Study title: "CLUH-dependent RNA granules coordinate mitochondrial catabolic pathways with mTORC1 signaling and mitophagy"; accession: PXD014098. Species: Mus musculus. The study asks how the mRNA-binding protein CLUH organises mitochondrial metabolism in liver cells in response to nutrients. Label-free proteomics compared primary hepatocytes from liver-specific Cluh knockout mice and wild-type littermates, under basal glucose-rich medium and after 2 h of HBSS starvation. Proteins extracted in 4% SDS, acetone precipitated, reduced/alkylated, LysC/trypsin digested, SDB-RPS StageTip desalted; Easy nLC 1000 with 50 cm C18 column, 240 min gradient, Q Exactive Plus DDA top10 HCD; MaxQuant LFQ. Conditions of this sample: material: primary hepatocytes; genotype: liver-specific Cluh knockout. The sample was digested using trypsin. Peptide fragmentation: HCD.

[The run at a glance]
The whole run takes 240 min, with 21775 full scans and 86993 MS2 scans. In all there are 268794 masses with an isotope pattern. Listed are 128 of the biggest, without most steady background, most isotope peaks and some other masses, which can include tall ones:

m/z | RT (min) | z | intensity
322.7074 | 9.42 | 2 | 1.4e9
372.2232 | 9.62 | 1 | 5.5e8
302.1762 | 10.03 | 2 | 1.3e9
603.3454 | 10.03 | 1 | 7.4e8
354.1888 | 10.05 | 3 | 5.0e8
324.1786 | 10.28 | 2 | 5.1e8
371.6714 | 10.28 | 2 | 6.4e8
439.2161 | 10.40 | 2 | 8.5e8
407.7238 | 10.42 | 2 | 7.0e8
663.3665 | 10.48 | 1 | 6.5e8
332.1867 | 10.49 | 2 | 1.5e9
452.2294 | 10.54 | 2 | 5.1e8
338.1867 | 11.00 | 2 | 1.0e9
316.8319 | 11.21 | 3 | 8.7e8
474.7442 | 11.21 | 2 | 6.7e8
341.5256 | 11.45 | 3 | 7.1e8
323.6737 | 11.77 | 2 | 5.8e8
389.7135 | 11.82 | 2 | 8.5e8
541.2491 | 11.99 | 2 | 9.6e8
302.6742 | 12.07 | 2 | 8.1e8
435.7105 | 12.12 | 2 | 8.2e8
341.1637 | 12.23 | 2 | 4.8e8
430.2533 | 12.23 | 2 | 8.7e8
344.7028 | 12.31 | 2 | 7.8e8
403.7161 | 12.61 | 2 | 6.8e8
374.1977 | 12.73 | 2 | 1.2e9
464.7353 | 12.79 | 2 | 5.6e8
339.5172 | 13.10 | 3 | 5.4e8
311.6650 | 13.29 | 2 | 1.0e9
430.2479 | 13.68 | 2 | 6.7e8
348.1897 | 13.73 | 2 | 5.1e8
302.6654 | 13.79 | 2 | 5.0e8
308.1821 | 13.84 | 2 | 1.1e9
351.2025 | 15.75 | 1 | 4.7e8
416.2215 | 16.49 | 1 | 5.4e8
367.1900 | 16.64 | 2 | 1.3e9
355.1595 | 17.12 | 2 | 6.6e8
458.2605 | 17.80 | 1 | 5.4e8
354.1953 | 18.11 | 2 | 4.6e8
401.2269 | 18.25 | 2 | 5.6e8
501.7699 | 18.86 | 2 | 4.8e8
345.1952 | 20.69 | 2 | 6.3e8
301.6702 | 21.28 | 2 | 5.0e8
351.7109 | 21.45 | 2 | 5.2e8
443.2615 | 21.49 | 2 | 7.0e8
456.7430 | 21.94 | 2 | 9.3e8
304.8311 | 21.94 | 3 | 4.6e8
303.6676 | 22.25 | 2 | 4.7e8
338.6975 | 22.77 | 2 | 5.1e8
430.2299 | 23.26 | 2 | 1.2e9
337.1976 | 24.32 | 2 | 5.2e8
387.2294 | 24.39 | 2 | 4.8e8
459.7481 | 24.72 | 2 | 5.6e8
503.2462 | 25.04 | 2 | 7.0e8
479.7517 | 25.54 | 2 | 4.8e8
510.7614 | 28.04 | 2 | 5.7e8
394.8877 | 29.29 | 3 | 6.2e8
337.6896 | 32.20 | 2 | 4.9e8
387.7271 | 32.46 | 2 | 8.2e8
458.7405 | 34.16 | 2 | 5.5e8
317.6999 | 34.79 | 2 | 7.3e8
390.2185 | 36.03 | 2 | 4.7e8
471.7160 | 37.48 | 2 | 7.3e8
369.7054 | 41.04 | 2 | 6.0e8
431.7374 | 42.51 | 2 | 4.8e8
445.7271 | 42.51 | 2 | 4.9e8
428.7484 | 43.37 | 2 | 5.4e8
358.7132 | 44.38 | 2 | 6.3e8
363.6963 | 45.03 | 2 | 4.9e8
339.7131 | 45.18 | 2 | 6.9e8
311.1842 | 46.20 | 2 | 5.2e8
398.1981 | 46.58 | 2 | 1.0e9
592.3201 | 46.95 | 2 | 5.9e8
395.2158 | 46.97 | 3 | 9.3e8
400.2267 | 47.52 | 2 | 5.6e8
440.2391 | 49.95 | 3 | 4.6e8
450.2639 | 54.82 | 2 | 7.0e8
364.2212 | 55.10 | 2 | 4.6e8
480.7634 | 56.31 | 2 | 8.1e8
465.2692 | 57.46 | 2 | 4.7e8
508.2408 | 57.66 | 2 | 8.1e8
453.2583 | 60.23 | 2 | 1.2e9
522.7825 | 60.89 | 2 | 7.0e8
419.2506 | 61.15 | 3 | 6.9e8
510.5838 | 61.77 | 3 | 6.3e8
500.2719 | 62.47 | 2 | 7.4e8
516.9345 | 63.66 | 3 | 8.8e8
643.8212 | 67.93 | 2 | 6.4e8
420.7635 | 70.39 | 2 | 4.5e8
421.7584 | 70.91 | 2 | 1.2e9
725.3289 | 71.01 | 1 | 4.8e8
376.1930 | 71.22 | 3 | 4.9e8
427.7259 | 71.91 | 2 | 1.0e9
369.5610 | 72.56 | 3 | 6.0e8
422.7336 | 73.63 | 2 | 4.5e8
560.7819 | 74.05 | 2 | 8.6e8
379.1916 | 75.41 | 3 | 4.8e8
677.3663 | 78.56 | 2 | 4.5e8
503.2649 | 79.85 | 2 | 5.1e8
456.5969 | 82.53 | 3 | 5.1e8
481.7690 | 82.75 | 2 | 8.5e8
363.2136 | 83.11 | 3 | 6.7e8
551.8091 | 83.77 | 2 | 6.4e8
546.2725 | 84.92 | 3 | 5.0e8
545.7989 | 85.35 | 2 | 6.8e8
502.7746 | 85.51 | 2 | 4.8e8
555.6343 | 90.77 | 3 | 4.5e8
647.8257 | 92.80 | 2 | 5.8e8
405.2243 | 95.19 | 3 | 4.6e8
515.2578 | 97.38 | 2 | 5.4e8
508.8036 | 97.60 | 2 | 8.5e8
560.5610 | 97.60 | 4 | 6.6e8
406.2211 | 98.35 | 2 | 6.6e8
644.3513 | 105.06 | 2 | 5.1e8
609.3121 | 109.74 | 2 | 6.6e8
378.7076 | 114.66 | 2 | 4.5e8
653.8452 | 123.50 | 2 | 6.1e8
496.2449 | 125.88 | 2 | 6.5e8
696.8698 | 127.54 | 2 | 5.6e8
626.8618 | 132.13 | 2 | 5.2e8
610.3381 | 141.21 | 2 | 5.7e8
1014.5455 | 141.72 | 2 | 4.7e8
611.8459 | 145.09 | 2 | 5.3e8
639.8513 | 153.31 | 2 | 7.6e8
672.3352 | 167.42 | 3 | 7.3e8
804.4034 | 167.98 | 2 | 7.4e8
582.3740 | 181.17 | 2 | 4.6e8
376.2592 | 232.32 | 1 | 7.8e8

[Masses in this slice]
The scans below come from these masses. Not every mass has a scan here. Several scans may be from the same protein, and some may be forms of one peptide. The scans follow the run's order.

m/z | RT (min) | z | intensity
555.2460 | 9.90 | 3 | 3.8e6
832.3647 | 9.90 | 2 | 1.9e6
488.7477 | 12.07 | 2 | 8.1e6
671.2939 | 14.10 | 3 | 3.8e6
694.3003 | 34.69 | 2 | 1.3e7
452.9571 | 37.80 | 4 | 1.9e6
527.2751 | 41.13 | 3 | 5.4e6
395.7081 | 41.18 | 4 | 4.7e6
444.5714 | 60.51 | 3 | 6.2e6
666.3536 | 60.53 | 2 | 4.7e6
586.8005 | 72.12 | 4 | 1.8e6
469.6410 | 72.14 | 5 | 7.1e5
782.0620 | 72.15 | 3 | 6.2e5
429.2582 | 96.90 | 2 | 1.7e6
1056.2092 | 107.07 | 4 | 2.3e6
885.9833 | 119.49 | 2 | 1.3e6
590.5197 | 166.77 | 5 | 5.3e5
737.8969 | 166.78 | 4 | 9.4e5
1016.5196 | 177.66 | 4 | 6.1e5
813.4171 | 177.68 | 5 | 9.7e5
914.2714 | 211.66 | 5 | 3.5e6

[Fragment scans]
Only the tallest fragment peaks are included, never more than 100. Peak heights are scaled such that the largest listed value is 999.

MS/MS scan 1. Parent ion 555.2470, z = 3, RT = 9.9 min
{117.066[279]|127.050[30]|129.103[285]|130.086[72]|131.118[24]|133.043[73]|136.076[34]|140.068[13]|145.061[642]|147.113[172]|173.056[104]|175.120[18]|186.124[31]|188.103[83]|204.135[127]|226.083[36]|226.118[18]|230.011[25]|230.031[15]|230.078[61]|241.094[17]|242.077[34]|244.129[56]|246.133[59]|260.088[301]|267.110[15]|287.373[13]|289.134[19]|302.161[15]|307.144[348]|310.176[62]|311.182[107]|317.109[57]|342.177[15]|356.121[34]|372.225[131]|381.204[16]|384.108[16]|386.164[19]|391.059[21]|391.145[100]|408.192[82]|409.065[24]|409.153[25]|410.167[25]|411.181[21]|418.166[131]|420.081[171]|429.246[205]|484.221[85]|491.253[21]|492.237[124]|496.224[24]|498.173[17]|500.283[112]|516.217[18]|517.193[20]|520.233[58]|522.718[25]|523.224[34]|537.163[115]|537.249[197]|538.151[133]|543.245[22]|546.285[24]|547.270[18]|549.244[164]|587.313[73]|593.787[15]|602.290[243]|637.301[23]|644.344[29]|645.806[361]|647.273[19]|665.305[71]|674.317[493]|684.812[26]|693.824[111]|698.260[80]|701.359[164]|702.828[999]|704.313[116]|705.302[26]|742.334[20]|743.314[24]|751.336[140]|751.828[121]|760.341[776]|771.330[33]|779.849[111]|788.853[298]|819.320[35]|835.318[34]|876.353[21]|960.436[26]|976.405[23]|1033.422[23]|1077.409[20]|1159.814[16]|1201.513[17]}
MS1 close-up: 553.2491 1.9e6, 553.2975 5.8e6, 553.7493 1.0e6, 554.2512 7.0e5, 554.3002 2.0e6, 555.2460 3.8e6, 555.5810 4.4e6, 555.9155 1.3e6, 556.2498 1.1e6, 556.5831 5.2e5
Labelled peaks: 147.113 -> y1 | 204.135 -> y2 | 372.225 -> y4 | 429.246 -> y5 | 500.283 -> y6 | 587.313 -> y7 | 701.359 -> y9 | 960.436 -> y12 | 602.290 -> y14++ | 645.806 -> y15++ | 674.317 -> y16++ | 702.828 -> y17++ | 760.341 -> y18++ | 788.853 -> y19++ | 145.061 -> b2 | 260.088 -> b3 | 317.109 -> b4 | 129.103 -> y1-H2O | 130.086 -> y1-NH3 | 186.124 -> y2-H2O | 342.177 -> y9-H2O++ | 693.824 -> y17-H2O++ | 751.336 -> y18-H2O++ | 751.828 -> y18-NH3++ | 779.849 -> y19-H2O++ | 127.050 -> b2-H2O | 242.077 -> b3-H2O | 356.121 -> b5-H2O | 117.066 -> a2 | 549.244 -> precursor-H2O+++ | 173.056 -> int(GD) | 226.118 -> int(AGP) | 230.078 -> int(GDG)
Peptide call: SGDGGSSRSGDGGSAGPAGK
Certainty: firm, 99%
Source protein: Protein CDV3 (Cdv3, Q4VAA2)

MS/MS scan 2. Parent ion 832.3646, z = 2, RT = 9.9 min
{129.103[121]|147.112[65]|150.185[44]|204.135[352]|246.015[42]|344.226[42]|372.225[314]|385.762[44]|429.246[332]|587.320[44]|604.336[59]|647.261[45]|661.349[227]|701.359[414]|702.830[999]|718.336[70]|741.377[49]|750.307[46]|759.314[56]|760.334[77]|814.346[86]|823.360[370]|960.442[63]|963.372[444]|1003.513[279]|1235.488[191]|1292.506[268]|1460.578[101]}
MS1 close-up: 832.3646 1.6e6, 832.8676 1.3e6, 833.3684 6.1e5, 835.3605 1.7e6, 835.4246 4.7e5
Same neutral mass as scan 1, in a different charge state and at about the same time. The peaks in common include that scan's y2, y4, y5, y7, y9, y12, y17++ and y18++.
Labelled peaks: 147.112 -> y1 | 204.135 -> y2 | 372.225 -> y4 | 429.246 -> y5 | 587.320 -> y7 | 701.359 -> y9 | 960.442 -> y12 | 702.830 -> y17++ | 760.334 -> y18++ | 963.372 -> b11 | 1235.488 -> b15 | 1292.506 -> b16 | 1460.578 -> b18 | 759.314 -> b19++ | 129.103 -> y1-H2O | 750.307 -> b19-H2O++ | 823.360 -> precursor-H2O++
Peptide call: SGDGGSSRSGDGGSAGPAGK
Certainty: good, 90%
Source protein: Protein CDV3 (Cdv3, Q4VAA2)

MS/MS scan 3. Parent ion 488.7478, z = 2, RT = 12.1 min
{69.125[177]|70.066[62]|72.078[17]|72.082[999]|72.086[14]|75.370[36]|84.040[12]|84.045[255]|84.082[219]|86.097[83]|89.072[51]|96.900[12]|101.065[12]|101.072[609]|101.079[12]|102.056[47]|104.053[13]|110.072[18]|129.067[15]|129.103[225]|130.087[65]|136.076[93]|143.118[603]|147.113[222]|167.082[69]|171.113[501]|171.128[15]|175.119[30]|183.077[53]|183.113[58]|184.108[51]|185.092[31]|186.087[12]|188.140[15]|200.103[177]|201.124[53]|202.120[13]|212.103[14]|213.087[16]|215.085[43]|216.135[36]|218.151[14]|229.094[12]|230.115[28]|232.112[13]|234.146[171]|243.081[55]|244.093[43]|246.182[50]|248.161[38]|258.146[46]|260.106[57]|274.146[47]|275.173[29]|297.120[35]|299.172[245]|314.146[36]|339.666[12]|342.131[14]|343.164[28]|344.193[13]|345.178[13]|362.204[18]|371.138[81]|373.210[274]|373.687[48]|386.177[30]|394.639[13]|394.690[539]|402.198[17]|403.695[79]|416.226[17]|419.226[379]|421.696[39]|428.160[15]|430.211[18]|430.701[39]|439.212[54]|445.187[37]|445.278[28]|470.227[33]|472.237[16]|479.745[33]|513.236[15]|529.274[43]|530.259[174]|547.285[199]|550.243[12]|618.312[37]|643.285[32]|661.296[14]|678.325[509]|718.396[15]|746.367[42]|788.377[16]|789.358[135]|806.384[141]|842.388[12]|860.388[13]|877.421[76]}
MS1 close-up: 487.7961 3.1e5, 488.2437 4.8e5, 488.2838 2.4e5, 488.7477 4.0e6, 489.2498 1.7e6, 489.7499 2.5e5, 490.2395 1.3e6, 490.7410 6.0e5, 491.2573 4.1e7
Labelled peaks: 147.113 -> y1 | 234.146 -> y2 | 362.204 -> y3 | 419.226 -> y4 | 547.285 -> y5 | 274.146 -> y5++ | 678.325 -> y6 | 339.666 -> y6++ | 806.384 -> y7 | 403.695 -> y7++ | 877.421 -> y8 | 439.212 -> y8++ | 171.113 -> b2 | 299.172 -> b3 | 430.211 -> b4 | 129.103 -> y1-H2O | 130.087 -> y1-NH3 | 216.135 -> y2-H2O | 344.193 -> y3-H2O | 345.178 -> y3-NH3 | 402.198 -> y4-NH3 | 529.274 -> y5-H2O | 530.259 -> y5-NH3 | 661.296 -> y6-NH3 | 788.377 -> y7-H2O | 789.358 -> y7-NH3 | 394.690 -> y7-H2O++ | 860.388 -> y8-NH3 | 430.701 -> y8-NH3++ | 143.118 -> a2 | 479.745 -> precursor-H2O++ | 186.087 -> int(QG) | 200.103 -> int(AQ) | 232.112 -> int(QM-CO) | 260.106 -> int(QM) | 314.146 -> int(QGQ) | 445.187 -> int(QMQG) | 72.082 -> imm(V) | 84.045 -> imm(Q-NH3) | 84.082 -> imm(K-NH3) | 101.072 -> imm(Q) | 104.053 -> imm(M)
Peptide call: VAQMQGQSK
Certainty: firm, 99%
Source protein: Cytochrome P450 7B1 (Cyp7b1, Q60991)

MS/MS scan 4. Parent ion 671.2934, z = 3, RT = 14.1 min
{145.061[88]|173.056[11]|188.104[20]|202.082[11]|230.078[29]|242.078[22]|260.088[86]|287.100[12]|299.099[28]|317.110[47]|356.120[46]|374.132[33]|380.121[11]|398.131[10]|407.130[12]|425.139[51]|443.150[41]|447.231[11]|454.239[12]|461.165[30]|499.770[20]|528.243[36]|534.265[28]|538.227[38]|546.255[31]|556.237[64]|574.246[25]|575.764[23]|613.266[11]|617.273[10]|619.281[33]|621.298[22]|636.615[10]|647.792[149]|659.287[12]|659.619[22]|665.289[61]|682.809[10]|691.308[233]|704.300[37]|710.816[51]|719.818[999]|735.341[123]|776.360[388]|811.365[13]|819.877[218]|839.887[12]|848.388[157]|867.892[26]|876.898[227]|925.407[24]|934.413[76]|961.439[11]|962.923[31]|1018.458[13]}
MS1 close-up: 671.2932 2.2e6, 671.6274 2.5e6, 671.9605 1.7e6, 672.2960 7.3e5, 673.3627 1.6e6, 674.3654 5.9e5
Labelled peaks: 447.231 -> y5 | 534.265 -> y6 | 621.298 -> y7 | 735.341 -> y9 | 575.764 -> y13++ | 619.281 -> y14++ | 647.792 -> y15++ | 691.308 -> y16++ | 719.818 -> y17++ | 776.360 -> y18++ | 819.877 -> y19++ | 848.388 -> y20++ | 876.898 -> y21++ | 934.413 -> y22++ | 962.923 -> y23++ | 145.061 -> b2 | 260.088 -> b3 | 317.110 -> b4 | 374.132 -> b5 | 461.165 -> b6 | 574.246 -> b7 | 1018.458 -> b12 | 710.816 -> y17-H2O++ | 811.365 -> y19-NH3++ | 867.892 -> y21-H2O++ | 925.407 -> y22-H2O++ | 242.078 -> b3-H2O | 299.099 -> b4-H2O | 356.120 -> b5-H2O | 443.150 -> b6-H2O | 556.237 -> b7-H2O | 613.266 -> b8-H2O | 546.255 -> a7 | 665.289 -> precursor-H2O+++ | 173.056 -> int(GD) | 202.082 -> int(GGS) | 230.078 -> int(GDG) | 287.100 -> int(GDGG)
Peptide call: SGDGGSLGSGSRSGDGGSSGSGAR
Certainty: firm, 99%
Source protein: Protein CDV3 (Cdv3, Q4VAA2)

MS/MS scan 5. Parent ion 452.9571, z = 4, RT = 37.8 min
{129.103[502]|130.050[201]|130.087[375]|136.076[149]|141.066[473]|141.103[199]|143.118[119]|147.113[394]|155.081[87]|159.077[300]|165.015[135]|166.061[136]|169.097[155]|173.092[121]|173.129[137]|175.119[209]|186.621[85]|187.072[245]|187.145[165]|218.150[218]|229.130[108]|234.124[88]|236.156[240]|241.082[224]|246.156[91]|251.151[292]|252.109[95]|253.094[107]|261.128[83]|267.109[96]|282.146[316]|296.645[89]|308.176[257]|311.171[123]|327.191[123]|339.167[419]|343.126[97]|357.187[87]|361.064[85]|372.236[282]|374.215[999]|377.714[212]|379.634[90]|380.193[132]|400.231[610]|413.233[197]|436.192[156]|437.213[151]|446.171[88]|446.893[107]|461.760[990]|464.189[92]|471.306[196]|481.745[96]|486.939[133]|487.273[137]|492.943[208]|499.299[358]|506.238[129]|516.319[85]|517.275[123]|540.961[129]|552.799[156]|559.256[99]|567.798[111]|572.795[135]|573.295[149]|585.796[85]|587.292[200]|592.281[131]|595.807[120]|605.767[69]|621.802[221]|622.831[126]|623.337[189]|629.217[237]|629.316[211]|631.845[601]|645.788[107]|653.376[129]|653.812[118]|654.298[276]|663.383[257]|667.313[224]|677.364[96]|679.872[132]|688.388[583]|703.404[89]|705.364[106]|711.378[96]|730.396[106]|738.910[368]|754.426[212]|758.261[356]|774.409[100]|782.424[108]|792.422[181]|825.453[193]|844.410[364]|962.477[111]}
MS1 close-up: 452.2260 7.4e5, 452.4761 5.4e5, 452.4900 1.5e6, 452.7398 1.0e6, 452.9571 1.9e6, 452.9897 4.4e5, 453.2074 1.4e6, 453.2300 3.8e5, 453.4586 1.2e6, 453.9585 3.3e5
Labelled peaks: nothing assigned
Peptide call: no confident match

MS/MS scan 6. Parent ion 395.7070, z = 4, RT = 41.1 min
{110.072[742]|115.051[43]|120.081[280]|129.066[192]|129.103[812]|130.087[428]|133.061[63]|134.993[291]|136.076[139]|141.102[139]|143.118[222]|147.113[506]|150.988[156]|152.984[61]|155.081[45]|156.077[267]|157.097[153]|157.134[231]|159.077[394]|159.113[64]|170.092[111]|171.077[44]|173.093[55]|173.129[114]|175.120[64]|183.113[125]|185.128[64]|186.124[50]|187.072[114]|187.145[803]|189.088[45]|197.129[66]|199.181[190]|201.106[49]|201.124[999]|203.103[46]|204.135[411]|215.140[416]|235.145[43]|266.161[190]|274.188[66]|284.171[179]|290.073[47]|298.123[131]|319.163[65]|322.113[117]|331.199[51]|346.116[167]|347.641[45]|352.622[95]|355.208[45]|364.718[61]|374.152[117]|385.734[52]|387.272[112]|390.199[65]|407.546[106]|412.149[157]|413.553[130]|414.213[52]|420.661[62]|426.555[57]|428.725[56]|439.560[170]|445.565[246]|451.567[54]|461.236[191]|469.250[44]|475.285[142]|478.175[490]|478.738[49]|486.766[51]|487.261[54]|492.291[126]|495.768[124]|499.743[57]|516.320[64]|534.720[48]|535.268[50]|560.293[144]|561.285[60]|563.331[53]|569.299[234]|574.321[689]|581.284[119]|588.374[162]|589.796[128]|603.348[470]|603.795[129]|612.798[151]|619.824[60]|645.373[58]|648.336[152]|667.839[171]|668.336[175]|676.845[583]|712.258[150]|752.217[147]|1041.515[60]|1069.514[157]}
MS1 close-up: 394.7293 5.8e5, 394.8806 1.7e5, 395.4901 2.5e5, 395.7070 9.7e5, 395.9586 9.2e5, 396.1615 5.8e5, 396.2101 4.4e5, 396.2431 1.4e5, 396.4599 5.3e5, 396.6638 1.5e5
Labelled peaks: 147.113 -> y1 | 284.171 -> y2 | 355.208 -> y3 | 469.250 -> y4 | 495.768 -> y8++ | 569.299 -> y9++ | 619.824 -> y10++ | 413.553 -> y10+++ | 648.336 -> y11++ | 676.845 -> y12++ | 451.567 -> y12+++ | 129.066 -> b2 | 129.103 -> y1-H2O | 130.087 -> y1-NH3 | 266.161 -> y2-H2O | 486.766 -> y8-H2O++ | 560.293 -> y9-H2O++ | 667.839 -> y12-H2O++ | 668.336 -> y12-NH3++ | 110.072 -> imm(H) | 120.081 -> imm(F)
Peptide call: GAVGGTFDRLHNAHK
Certainty: firm, 99%
Source protein: Bifunctional coenzyme A synthase (Coasy, Q9DBL7)

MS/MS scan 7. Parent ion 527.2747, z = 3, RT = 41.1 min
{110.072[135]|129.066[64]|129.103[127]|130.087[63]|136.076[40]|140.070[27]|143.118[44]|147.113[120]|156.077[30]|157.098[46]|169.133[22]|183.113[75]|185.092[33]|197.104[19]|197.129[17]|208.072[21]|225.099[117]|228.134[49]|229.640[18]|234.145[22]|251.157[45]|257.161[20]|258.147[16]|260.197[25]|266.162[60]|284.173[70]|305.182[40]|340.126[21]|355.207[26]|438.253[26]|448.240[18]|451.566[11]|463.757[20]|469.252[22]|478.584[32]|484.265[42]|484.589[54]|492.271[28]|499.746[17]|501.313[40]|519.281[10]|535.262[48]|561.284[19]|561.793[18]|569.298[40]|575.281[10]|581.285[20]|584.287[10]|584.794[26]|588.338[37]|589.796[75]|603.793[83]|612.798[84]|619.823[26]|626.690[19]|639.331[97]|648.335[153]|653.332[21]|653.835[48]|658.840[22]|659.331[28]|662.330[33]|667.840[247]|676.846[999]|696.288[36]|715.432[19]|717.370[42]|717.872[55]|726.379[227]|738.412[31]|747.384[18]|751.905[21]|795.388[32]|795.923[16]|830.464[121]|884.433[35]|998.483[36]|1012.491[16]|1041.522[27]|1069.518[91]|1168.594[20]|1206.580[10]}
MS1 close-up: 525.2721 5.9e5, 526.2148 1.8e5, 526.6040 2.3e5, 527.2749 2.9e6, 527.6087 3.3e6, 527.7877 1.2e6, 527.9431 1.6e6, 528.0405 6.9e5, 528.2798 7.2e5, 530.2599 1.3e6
The same neutral mass as scan 6, at another charge and at about the same time. The peaks in common include scan 6's y2, y3, y4, y9++, y10++, y11++, y12++ and y12+++.
Labelled peaks: 147.113 -> y1 | 284.173 -> y2 | 355.207 -> y3 | 469.252 -> y4 | 438.253 -> y7++ | 569.298 -> y9++ | 619.823 -> y10++ | 648.335 -> y11++ | 676.846 -> y12++ | 451.566 -> y12+++ | 726.379 -> y13++ | 484.589 -> y13+++ | 129.066 -> b2 | 228.134 -> b3 | 129.103 -> y1-H2O | 130.087 -> y1-NH3 | 266.162 -> y2-H2O | 639.331 -> y11-H2O++ | 667.840 -> y12-H2O++ | 717.872 -> y13-NH3++ | 157.098 -> int(VG) | 110.072 -> imm(H)
Peptide call: GAVGGTFDRLHNAHK
Certainty: firm, 99%
Source protein: Bifunctional coenzyme A synthase (Coasy, Q9DBL7)

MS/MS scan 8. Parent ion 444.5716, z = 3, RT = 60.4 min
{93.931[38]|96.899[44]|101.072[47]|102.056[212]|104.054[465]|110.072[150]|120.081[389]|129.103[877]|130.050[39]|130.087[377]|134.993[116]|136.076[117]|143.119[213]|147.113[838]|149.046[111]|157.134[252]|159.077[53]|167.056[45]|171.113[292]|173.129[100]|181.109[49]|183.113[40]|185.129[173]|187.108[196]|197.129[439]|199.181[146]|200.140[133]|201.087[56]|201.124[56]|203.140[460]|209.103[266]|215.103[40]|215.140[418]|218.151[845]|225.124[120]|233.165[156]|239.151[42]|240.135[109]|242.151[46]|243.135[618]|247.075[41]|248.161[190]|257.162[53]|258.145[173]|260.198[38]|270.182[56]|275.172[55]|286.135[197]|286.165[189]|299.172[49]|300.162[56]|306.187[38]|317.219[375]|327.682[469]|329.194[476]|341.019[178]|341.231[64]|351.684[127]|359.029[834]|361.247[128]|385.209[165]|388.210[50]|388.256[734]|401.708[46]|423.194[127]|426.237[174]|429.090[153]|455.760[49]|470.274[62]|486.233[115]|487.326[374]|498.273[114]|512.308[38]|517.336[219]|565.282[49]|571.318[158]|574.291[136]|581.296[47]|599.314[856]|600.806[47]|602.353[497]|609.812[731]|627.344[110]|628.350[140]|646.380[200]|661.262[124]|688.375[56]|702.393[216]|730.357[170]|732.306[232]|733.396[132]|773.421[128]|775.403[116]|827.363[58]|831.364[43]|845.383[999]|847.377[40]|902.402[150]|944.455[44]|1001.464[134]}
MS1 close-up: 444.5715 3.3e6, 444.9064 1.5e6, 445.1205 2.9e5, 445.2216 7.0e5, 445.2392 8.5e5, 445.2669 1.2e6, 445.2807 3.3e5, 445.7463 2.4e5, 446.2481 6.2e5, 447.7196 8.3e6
Labelled peaks: 147.113 -> y1 | 218.151 -> y2 | 317.219 -> y3 | 388.256 -> y4 | 487.326 -> y5 | 602.353 -> y6 | 733.396 -> y7 | 574.291 -> y10++ | 609.812 -> y11++ | 185.129 -> b2 | 341.231 -> b3 | 470.274 -> b4 | 599.314 -> b5 | 300.162 -> b5++ | 730.357 -> b6 | 845.383 -> b7 | 423.194 -> b7++ | 944.455 -> b8 | 129.103 -> y1-H2O | 130.087 -> y1-NH3 | 200.140 -> y2-H2O | 201.124 -> y2-NH3 | 600.806 -> y11-H2O++ | 157.134 -> a2 | 571.318 -> a5 | 143.119 -> int(VA-CO) | 171.113 -> int(VA) | 187.108 -> int(DV-CO) | 215.103 -> int(DV) | 242.151 -> int(AVA) | 247.075 -> int(MD) | 270.182 -> int(VAV) | 385.209 -> int(DVAV) | 486.233 -> int(AREE) | 102.056 -> imm(E) | 104.054 -> imm(M)
Peptide call: LAREEMDVAVAK
Certainty: firm, 99%
Source protein: Bifunctional coenzyme A synthase (Coasy, Q9DBL7)

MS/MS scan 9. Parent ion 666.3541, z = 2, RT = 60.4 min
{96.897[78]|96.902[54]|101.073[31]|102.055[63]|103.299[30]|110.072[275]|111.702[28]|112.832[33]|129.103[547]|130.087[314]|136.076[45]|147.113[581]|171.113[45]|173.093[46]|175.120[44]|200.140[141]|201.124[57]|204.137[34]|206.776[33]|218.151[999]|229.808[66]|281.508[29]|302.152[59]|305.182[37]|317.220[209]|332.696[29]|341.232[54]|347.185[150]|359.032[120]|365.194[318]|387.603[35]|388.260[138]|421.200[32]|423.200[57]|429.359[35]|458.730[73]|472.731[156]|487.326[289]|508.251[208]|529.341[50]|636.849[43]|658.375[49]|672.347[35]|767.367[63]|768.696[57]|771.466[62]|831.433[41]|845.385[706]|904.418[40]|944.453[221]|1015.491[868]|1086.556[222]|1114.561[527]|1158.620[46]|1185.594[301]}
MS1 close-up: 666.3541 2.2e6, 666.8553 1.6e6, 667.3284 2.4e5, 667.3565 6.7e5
Same neutral mass as scan 8, in a different charge state and at about the same time. Shared peaks include scan 8's b7, b7++, b8, y1, y2, y3, y4 and y5.
Labelled peaks: 147.113 -> y1 | 218.151 -> y2 | 317.220 -> y3 | 388.260 -> y4 | 487.326 -> y5 | 341.232 -> b3 | 845.385 -> b7 | 423.200 -> b7++ | 944.453 -> b8 | 472.731 -> b8++ | 1015.491 -> b9 | 508.251 -> b9++ | 1114.561 -> b10 | 1185.594 -> b11 | 129.103 -> y1-H2O | 130.087 -> y1-NH3 | 200.140 -> y2-H2O | 201.124 -> y2-NH3 | 171.113 -> int(VA) | 102.055 -> imm(E)
Peptide call: LAREEMDVAVAK
Certainty: firm, 99%
Source protein: Bifunctional coenzyme A synthase (Coasy, Q9DBL7)

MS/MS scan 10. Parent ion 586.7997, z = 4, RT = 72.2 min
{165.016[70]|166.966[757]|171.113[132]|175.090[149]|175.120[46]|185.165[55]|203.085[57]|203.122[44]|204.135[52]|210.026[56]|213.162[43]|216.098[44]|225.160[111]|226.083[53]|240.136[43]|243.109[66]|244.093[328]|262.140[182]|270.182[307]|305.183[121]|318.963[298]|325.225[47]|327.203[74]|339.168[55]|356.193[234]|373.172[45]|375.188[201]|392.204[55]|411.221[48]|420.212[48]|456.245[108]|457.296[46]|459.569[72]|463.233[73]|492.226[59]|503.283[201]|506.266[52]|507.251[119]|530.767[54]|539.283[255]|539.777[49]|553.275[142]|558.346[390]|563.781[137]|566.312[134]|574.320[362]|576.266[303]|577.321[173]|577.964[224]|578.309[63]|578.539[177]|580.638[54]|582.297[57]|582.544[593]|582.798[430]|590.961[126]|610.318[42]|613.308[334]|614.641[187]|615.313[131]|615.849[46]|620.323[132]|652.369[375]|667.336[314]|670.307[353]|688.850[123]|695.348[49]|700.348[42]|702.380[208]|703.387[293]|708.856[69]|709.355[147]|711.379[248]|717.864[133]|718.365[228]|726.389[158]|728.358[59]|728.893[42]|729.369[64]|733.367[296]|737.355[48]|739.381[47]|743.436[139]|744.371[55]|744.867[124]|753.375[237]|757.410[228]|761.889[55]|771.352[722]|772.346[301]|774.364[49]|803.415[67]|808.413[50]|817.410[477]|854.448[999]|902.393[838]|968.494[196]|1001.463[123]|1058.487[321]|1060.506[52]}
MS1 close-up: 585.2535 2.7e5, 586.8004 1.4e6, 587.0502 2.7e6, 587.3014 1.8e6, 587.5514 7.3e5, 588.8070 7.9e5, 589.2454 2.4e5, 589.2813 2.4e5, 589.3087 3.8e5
Labelled peaks: 262.140 -> y2 | 503.283 -> y4 | 574.320 -> y5 | 711.379 -> y6 | 356.193 -> y6++ | 506.266 -> y9++ | 563.781 -> y10++ | 620.323 -> y11++ | 688.850 -> y12++ | 459.569 -> y12+++ | 577.964 -> y15+++ | 613.308 -> b6 | 726.389 -> b7 | 854.448 -> b8 | 968.494 -> b9 | 553.275 -> b10++ | 667.336 -> b12++ | 717.864 -> b13++ | 753.375 -> b14++ | 817.410 -> b15++ | 590.961 -> b16+++ | 614.641 -> b17+++ | 733.367 -> b20+++ | 373.172 -> y3-NH3 | 411.221 -> y7-H2O++ | 737.355 -> y13-NH3++ | 708.856 -> b13-H2O++ | 744.371 -> b14-H2O++ | 744.867 -> b14-NH3++ | 582.297 -> precursor-H2O++++ | 582.544 -> precursor-NH3++++ | 582.798 -> precursor-NH3++++ isotope | 718.365 -> b13++ isotope
Peptide call: AAQRADLQNHLDTAQHALQDK
Certainty: firm, 99%
Source protein: Early endosome antigen 1 (Eea1, Q8BL66)
Probably co-isolated: LGVMTYSDTGK/2 at m/z 586.29, with 171.113 -> b2 | 204.135 -> y2 | 270.182 -> b3 | 305.183 -> y3 | 420.212 -> y4 | 670.307 -> y6 | 771.352 -> y7 | 902.393 -> y8 | 1001.463 -> y9 | 1058.487 -> y10

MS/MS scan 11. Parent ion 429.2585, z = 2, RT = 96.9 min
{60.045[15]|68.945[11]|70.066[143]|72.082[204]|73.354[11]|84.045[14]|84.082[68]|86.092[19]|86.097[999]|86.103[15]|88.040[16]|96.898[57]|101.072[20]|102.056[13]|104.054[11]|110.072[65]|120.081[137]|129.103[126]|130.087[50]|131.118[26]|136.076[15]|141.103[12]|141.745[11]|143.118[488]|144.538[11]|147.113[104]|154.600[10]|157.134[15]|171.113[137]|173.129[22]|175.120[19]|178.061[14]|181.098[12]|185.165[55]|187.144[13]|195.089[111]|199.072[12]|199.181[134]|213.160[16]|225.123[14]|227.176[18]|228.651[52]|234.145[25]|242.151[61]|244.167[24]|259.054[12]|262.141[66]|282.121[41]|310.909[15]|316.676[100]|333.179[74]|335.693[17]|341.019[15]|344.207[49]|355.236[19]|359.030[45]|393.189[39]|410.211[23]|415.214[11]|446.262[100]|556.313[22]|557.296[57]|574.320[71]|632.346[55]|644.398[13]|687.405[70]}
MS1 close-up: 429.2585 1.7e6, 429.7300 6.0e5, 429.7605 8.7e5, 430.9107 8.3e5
Labelled peaks: 147.113 -> y1 | 262.141 -> y2 | 333.179 -> y3 | 446.262 -> y4 | 574.320 -> y5 | 687.405 -> y6 | 344.207 -> y6++ | 171.113 -> b2 | 129.103 -> y1-H2O | 130.087 -> y1-NH3 | 556.313 -> y5-H2O | 557.296 -> y5-NH3 | 335.693 -> y6-NH3++ | 143.118 -> a2 | 199.181 -> int(LL-CO) | 227.176 -> int(LL) | 242.151 -> int(LQ) | 355.236 -> int(LLQ) | 84.045 -> imm(Q-NH3) | 84.082 -> imm(K-NH3) | 86.097 -> imm(L/I) | 88.040 -> imm(D) | 101.072 -> imm(Q)
Peptide call: GLLQLADK
Certainty: firm, 99%
Source protein: Magnesium transporter NIPA3 (Nipal1, Q8BMW7)

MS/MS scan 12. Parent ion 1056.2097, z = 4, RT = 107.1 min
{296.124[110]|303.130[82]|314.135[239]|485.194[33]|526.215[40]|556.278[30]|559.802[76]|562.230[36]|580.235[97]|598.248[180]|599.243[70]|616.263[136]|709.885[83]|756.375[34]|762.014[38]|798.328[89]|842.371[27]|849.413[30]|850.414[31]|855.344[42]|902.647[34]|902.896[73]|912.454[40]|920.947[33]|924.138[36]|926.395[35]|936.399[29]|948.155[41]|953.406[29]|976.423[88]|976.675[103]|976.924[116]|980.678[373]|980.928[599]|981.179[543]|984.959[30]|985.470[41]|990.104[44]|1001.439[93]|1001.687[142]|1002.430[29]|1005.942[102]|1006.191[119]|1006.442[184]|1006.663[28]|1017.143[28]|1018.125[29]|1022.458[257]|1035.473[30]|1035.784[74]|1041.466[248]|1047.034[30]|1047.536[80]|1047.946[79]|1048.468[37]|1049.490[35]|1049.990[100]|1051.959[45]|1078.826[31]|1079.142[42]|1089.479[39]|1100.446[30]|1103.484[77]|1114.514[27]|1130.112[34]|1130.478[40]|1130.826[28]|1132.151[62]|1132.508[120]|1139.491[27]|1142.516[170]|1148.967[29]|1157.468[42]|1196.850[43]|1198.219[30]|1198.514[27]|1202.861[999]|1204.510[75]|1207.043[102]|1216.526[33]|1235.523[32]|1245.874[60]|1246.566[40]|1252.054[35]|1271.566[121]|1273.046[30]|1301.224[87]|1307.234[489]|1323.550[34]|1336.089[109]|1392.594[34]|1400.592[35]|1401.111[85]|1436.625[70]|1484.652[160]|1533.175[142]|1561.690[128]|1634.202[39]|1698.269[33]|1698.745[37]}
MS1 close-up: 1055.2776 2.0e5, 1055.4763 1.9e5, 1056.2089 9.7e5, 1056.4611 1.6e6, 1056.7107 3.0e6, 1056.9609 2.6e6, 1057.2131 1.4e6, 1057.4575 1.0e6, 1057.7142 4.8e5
Labelled peaks: 756.375 -> y6 | 912.454 -> y8 | 556.278 -> y10++ | 849.413 -> y15++ | 984.959 -> y18++ | 1049.490 -> y19++ | 1142.516 -> y21++ | 762.014 -> y21+++ | 1207.043 -> y22++ | 1271.566 -> y23++ | 1336.089 -> y24++ | 1400.592 -> y25++ | 1484.652 -> y27++ | 990.104 -> y27+++ | 1533.175 -> y28++ | 1022.458 -> y28+++ | 1561.690 -> y29++ | 1041.466 -> y29+++ | 1132.151 -> y32+++ | 1202.861 -> y34+++ | 1245.874 -> y35+++ | 1307.234 -> y37+++ | 980.678 -> y37++++ | 1005.942 -> y38++++ | 303.130 -> b3 | 616.263 -> b6 | 1100.446 -> b11 | 1157.468 -> b12 | 1198.514 -> y22-NH3++ | 598.248 -> b6-H2O | 1051.959 -> precursor-NH3++++ | 296.124 -> int(PSE-H2O) | 314.135 -> int(PSE) | 526.215 -> int(PSEPD) | 980.928 -> y37++++ isotope | 981.179 -> y37++++ 2nd isotope | 1006.191 -> y38++++ isotope | 1006.442 -> y38++++ 2nd isotope
Peptide call: NSTPSEPDSGQGPPAEEEEGEEEAAKEEAEAQGVRDHESL
Certainty: good, 90%
Source protein: Hepatoma-derived growth factor (Hdgf, P51859)

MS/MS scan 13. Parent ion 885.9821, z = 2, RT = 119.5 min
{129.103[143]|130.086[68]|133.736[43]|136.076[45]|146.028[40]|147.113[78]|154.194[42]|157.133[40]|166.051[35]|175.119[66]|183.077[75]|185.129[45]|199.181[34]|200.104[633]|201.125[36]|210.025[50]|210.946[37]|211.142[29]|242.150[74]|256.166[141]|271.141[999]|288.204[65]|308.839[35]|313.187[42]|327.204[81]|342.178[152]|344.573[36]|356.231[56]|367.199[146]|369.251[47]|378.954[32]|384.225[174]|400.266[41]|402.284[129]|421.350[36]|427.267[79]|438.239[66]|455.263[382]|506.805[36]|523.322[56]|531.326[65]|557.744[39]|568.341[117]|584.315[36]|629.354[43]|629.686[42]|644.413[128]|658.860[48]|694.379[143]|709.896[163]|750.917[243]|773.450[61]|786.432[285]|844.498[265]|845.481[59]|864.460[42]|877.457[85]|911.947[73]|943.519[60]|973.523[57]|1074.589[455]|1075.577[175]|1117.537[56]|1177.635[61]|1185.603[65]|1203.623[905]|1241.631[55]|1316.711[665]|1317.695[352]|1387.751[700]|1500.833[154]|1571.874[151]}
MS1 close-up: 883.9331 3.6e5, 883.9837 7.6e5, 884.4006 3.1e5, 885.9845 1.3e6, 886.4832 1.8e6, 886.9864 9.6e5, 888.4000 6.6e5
Labelled peaks: 147.113 -> y1 | 402.284 -> y3 | 531.326 -> y4 | 644.413 -> y5 | 773.450 -> y6 | 844.498 -> y7 | 973.523 -> y8 | 1074.589 -> y9 | 1203.623 -> y10 | 1316.711 -> y11 | 658.860 -> y11++ | 1387.751 -> y12 | 694.379 -> y12++ | 1500.833 -> y13 | 750.917 -> y13++ | 1571.874 -> y14 | 786.432 -> y14++ | 200.104 -> b2 | 271.141 -> b3 | 384.225 -> b4 | 455.263 -> b5 | 568.341 -> b6 | 129.103 -> y1-H2O | 130.086 -> y1-NH3 | 1185.603 -> y10-H2O | 183.077 -> b2-NH3 | 367.199 -> b4-NH3 | 438.239 -> b5-NH3 | 356.231 -> a4 | 427.267 -> a5 | 877.457 -> precursor-NH3++ | 157.133 -> int(AL-CO) | 185.129 -> int(AL) | 256.166 -> int(ALA) | 313.187 -> int(QAL) | 369.251 -> int(ALAI)
Peptide call: AQALAIETEAELERVK
Certainty: firm, 99%
Source protein: Major vault protein (Mvp, Q9EQK5)

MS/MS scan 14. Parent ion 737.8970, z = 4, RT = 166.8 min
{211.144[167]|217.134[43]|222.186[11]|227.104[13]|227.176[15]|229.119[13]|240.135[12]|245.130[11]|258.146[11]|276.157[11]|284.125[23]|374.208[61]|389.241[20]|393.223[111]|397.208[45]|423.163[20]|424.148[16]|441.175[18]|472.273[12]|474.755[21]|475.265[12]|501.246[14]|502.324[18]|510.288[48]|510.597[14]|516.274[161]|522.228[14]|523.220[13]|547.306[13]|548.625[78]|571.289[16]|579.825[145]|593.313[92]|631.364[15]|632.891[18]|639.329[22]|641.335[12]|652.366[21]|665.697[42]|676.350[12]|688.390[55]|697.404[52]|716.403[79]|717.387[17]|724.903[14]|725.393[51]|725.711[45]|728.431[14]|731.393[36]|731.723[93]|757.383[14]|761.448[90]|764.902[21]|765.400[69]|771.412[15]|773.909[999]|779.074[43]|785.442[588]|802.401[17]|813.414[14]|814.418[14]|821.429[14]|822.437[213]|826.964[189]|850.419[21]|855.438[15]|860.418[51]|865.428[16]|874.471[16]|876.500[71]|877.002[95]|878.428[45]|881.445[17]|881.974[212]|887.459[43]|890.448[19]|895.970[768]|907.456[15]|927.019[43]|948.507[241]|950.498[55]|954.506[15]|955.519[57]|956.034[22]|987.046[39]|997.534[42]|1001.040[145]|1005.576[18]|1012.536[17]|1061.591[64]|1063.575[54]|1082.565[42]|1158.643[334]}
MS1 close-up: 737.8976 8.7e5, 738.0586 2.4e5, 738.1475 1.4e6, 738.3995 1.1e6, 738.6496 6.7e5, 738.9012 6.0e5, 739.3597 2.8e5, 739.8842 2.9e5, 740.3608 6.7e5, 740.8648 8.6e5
Labelled peaks: 276.157 -> y2 | 389.241 -> y3 | 502.324 -> y4 | 631.364 -> y5 | 688.390 -> y6 | 785.442 -> y7 | 393.223 -> y7++ | 948.507 -> y8 | 474.755 -> y8++ | 1061.591 -> y9 | 1158.643 -> y10 | 579.825 -> y10++ | 593.313 -> b5 | 850.419 -> b7 | 652.366 -> b11++ | 716.403 -> b12++ | 773.909 -> b13++ | 516.274 -> b13+++ | 822.437 -> b14++ | 548.625 -> b14+++ | 895.970 -> b15++ | 1001.040 -> b17++ | 1082.565 -> b18++ | 258.146 -> y2-H2O | 814.418 -> y14-H2O++ | 764.902 -> b13-H2O++ | 765.400 -> b13-NH3++ | 887.459 -> b15-NH3++ | 211.144 -> int(PL) | 217.134 -> int(PF-CO) | 227.176 -> int(LL) | 245.130 -> int(PF) | 284.125 -> int(PGE) | 374.208 -> int(PLY) | 397.208 -> int(PGEL)
Peptide call: LRHADQEIRLAQDPFPLYPGELLEK
Certainty: firm, 99%
Source protein: Major vault protein (Mvp, Q9EQK5)

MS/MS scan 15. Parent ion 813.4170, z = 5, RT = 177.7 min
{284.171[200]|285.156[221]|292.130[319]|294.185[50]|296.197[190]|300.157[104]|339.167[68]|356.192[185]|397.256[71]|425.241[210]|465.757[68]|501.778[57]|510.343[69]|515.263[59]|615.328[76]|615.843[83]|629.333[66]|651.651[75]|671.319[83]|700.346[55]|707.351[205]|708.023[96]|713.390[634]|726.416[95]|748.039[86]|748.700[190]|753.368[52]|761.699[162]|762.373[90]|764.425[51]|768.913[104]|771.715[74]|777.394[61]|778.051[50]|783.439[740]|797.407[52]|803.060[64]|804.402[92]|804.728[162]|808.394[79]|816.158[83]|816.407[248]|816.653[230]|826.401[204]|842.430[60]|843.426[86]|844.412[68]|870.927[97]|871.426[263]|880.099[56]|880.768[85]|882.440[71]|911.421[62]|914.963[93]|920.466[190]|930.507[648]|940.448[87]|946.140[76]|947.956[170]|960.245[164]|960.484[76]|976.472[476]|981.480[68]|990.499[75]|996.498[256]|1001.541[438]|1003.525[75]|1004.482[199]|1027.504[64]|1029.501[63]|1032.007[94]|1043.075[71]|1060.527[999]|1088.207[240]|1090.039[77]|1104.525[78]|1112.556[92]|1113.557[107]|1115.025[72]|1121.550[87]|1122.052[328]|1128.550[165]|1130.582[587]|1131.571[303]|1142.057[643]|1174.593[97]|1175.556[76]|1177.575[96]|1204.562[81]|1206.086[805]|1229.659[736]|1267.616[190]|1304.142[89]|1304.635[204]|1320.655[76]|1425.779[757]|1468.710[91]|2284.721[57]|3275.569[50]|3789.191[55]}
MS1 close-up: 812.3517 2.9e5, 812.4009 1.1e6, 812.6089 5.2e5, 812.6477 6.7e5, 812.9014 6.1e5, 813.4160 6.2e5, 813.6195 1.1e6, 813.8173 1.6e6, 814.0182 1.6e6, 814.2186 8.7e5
Labelled peaks: 284.171 -> y2 | 397.256 -> y3 | 510.343 -> y4 | 726.416 -> y6 | 783.439 -> y7 | 930.507 -> y8 | 465.757 -> y8++ | 1001.541 -> y9 | 1130.582 -> y10 | 1229.659 -> y11 | 615.328 -> y11++ | 1425.779 -> y13 | 713.390 -> y13++ | 777.394 -> y22+++ | 285.156 -> b3 | 356.192 -> b4 | 708.023 -> b20+++ | 1090.039 -> b21++ | 880.099 -> b25+++ | 1113.557 -> y10-NH3 | 768.913 -> y14-NH3++ | 339.167 -> b4-NH3 | 842.430 -> b8-H2O | 843.426 -> b8-NH3 | 940.448 -> b17-NH3++ | 292.130 -> int(GAY) | 296.197 -> int(PVV) | 300.157 -> int(VEA) | 425.241 -> int(PVVE)
Peptide call: NLGAYIIDSDHLGHRAYAPGGPAYQPVVEAFGTDILHK
Certainty: good, 90%
Source protein: Bifunctional coenzyme A synthase (Coasy, Q9DBL7)

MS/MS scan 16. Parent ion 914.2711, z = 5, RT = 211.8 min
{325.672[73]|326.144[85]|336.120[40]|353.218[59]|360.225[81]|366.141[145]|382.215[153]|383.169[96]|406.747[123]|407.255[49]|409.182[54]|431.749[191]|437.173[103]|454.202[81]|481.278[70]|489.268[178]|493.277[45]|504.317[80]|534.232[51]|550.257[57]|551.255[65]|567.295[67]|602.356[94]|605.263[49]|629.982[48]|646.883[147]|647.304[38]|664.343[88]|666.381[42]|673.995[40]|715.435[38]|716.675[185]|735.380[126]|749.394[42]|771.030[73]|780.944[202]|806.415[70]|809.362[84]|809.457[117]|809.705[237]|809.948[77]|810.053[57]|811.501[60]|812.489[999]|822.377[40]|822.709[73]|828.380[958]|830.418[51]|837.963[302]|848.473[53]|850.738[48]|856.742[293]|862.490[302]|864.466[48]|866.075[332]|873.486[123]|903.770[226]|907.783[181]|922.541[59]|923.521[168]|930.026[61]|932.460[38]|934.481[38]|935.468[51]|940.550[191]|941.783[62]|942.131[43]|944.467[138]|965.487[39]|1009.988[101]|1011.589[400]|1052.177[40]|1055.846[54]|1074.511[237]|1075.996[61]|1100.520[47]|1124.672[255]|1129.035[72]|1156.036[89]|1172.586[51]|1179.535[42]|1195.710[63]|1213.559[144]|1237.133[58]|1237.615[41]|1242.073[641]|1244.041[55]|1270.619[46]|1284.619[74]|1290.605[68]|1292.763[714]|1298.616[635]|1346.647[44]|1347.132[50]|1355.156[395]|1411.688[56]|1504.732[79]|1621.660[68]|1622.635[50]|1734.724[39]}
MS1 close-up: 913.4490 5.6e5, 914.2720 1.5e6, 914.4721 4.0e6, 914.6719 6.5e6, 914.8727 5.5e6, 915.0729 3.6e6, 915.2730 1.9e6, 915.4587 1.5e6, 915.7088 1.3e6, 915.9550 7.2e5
Labelled peaks: nothing assigned
Peptide call: no reliable match

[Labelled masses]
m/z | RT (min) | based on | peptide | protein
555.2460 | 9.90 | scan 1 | SGDGGSSRSGDGGSAGPAGK | Cdv3
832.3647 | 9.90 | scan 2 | SGDGGSSRSGDGGSAGPAGK | Cdv3
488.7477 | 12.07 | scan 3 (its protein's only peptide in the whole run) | VAQMQGQSK | Cyp7b1 (rests on one peptide)
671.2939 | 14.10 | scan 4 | SGDGGSLGSGSRSGDGGSSGSGAR | Cdv3
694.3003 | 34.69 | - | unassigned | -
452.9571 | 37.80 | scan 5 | unassigned | -
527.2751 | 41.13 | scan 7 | GAVGGTFDRLHNAHK | Coasy
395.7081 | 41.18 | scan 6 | GAVGGTFDRLHNAHK | Coasy
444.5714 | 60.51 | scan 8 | LAREEMDVAVAK | Coasy
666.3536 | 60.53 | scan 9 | LAREEMDVAVAK | Coasy
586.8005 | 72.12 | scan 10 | AAQRADLQNHLDTAQHALQDK | Eea1
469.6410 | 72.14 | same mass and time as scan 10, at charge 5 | AAQRADLQNHLDTAQHALQDK | Eea1
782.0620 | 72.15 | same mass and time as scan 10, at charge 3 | AAQRADLQNHLDTAQHALQDK | Eea1
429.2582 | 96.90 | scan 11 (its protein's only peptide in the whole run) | GLLQLADK | Nipal1 (rests on one peptide)
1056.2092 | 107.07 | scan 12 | NSTPSEPDSGQGPPAEEEEGEEEAAKEEAEAQGVRDHESL | Hdgf
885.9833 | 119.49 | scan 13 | AQALAIETEAELERVK | Mvp
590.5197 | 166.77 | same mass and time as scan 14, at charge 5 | LRHADQEIRLAQDPFPLYPGELLEK | Mvp
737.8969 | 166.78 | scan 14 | LRHADQEIRLAQDPFPLYPGELLEK | Mvp
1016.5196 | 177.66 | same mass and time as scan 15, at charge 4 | NLGAYIIDSDHLGHRAYAPGGPAYQPVVEAFGTDILHK | Coasy
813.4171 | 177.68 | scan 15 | NLGAYIIDSDHLGHRAYAPGGPAYQPVVEAFGTDILHK | Coasy
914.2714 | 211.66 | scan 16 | unassigned | -

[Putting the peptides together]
- Scans 1, 2 and 4: 2 peptides of Protein CDV3 (Cdv3, Q4VAA2). These scans cover residues 58-101 of its 281 residues.
- Scans 6, 7, 8, 9 and 15: 3 peptides of Bifunctional coenzyme A synthase (Coasy, Q9DBL7). These scans cover residues 193-207, 379-416 and 450-461 of its 563 residues.
- Scans 13 and 14: 2 peptides of Major vault protein (Mvp, Q9EQK5). These scans cover residues 83-107 and 748-763 of its 861 residues.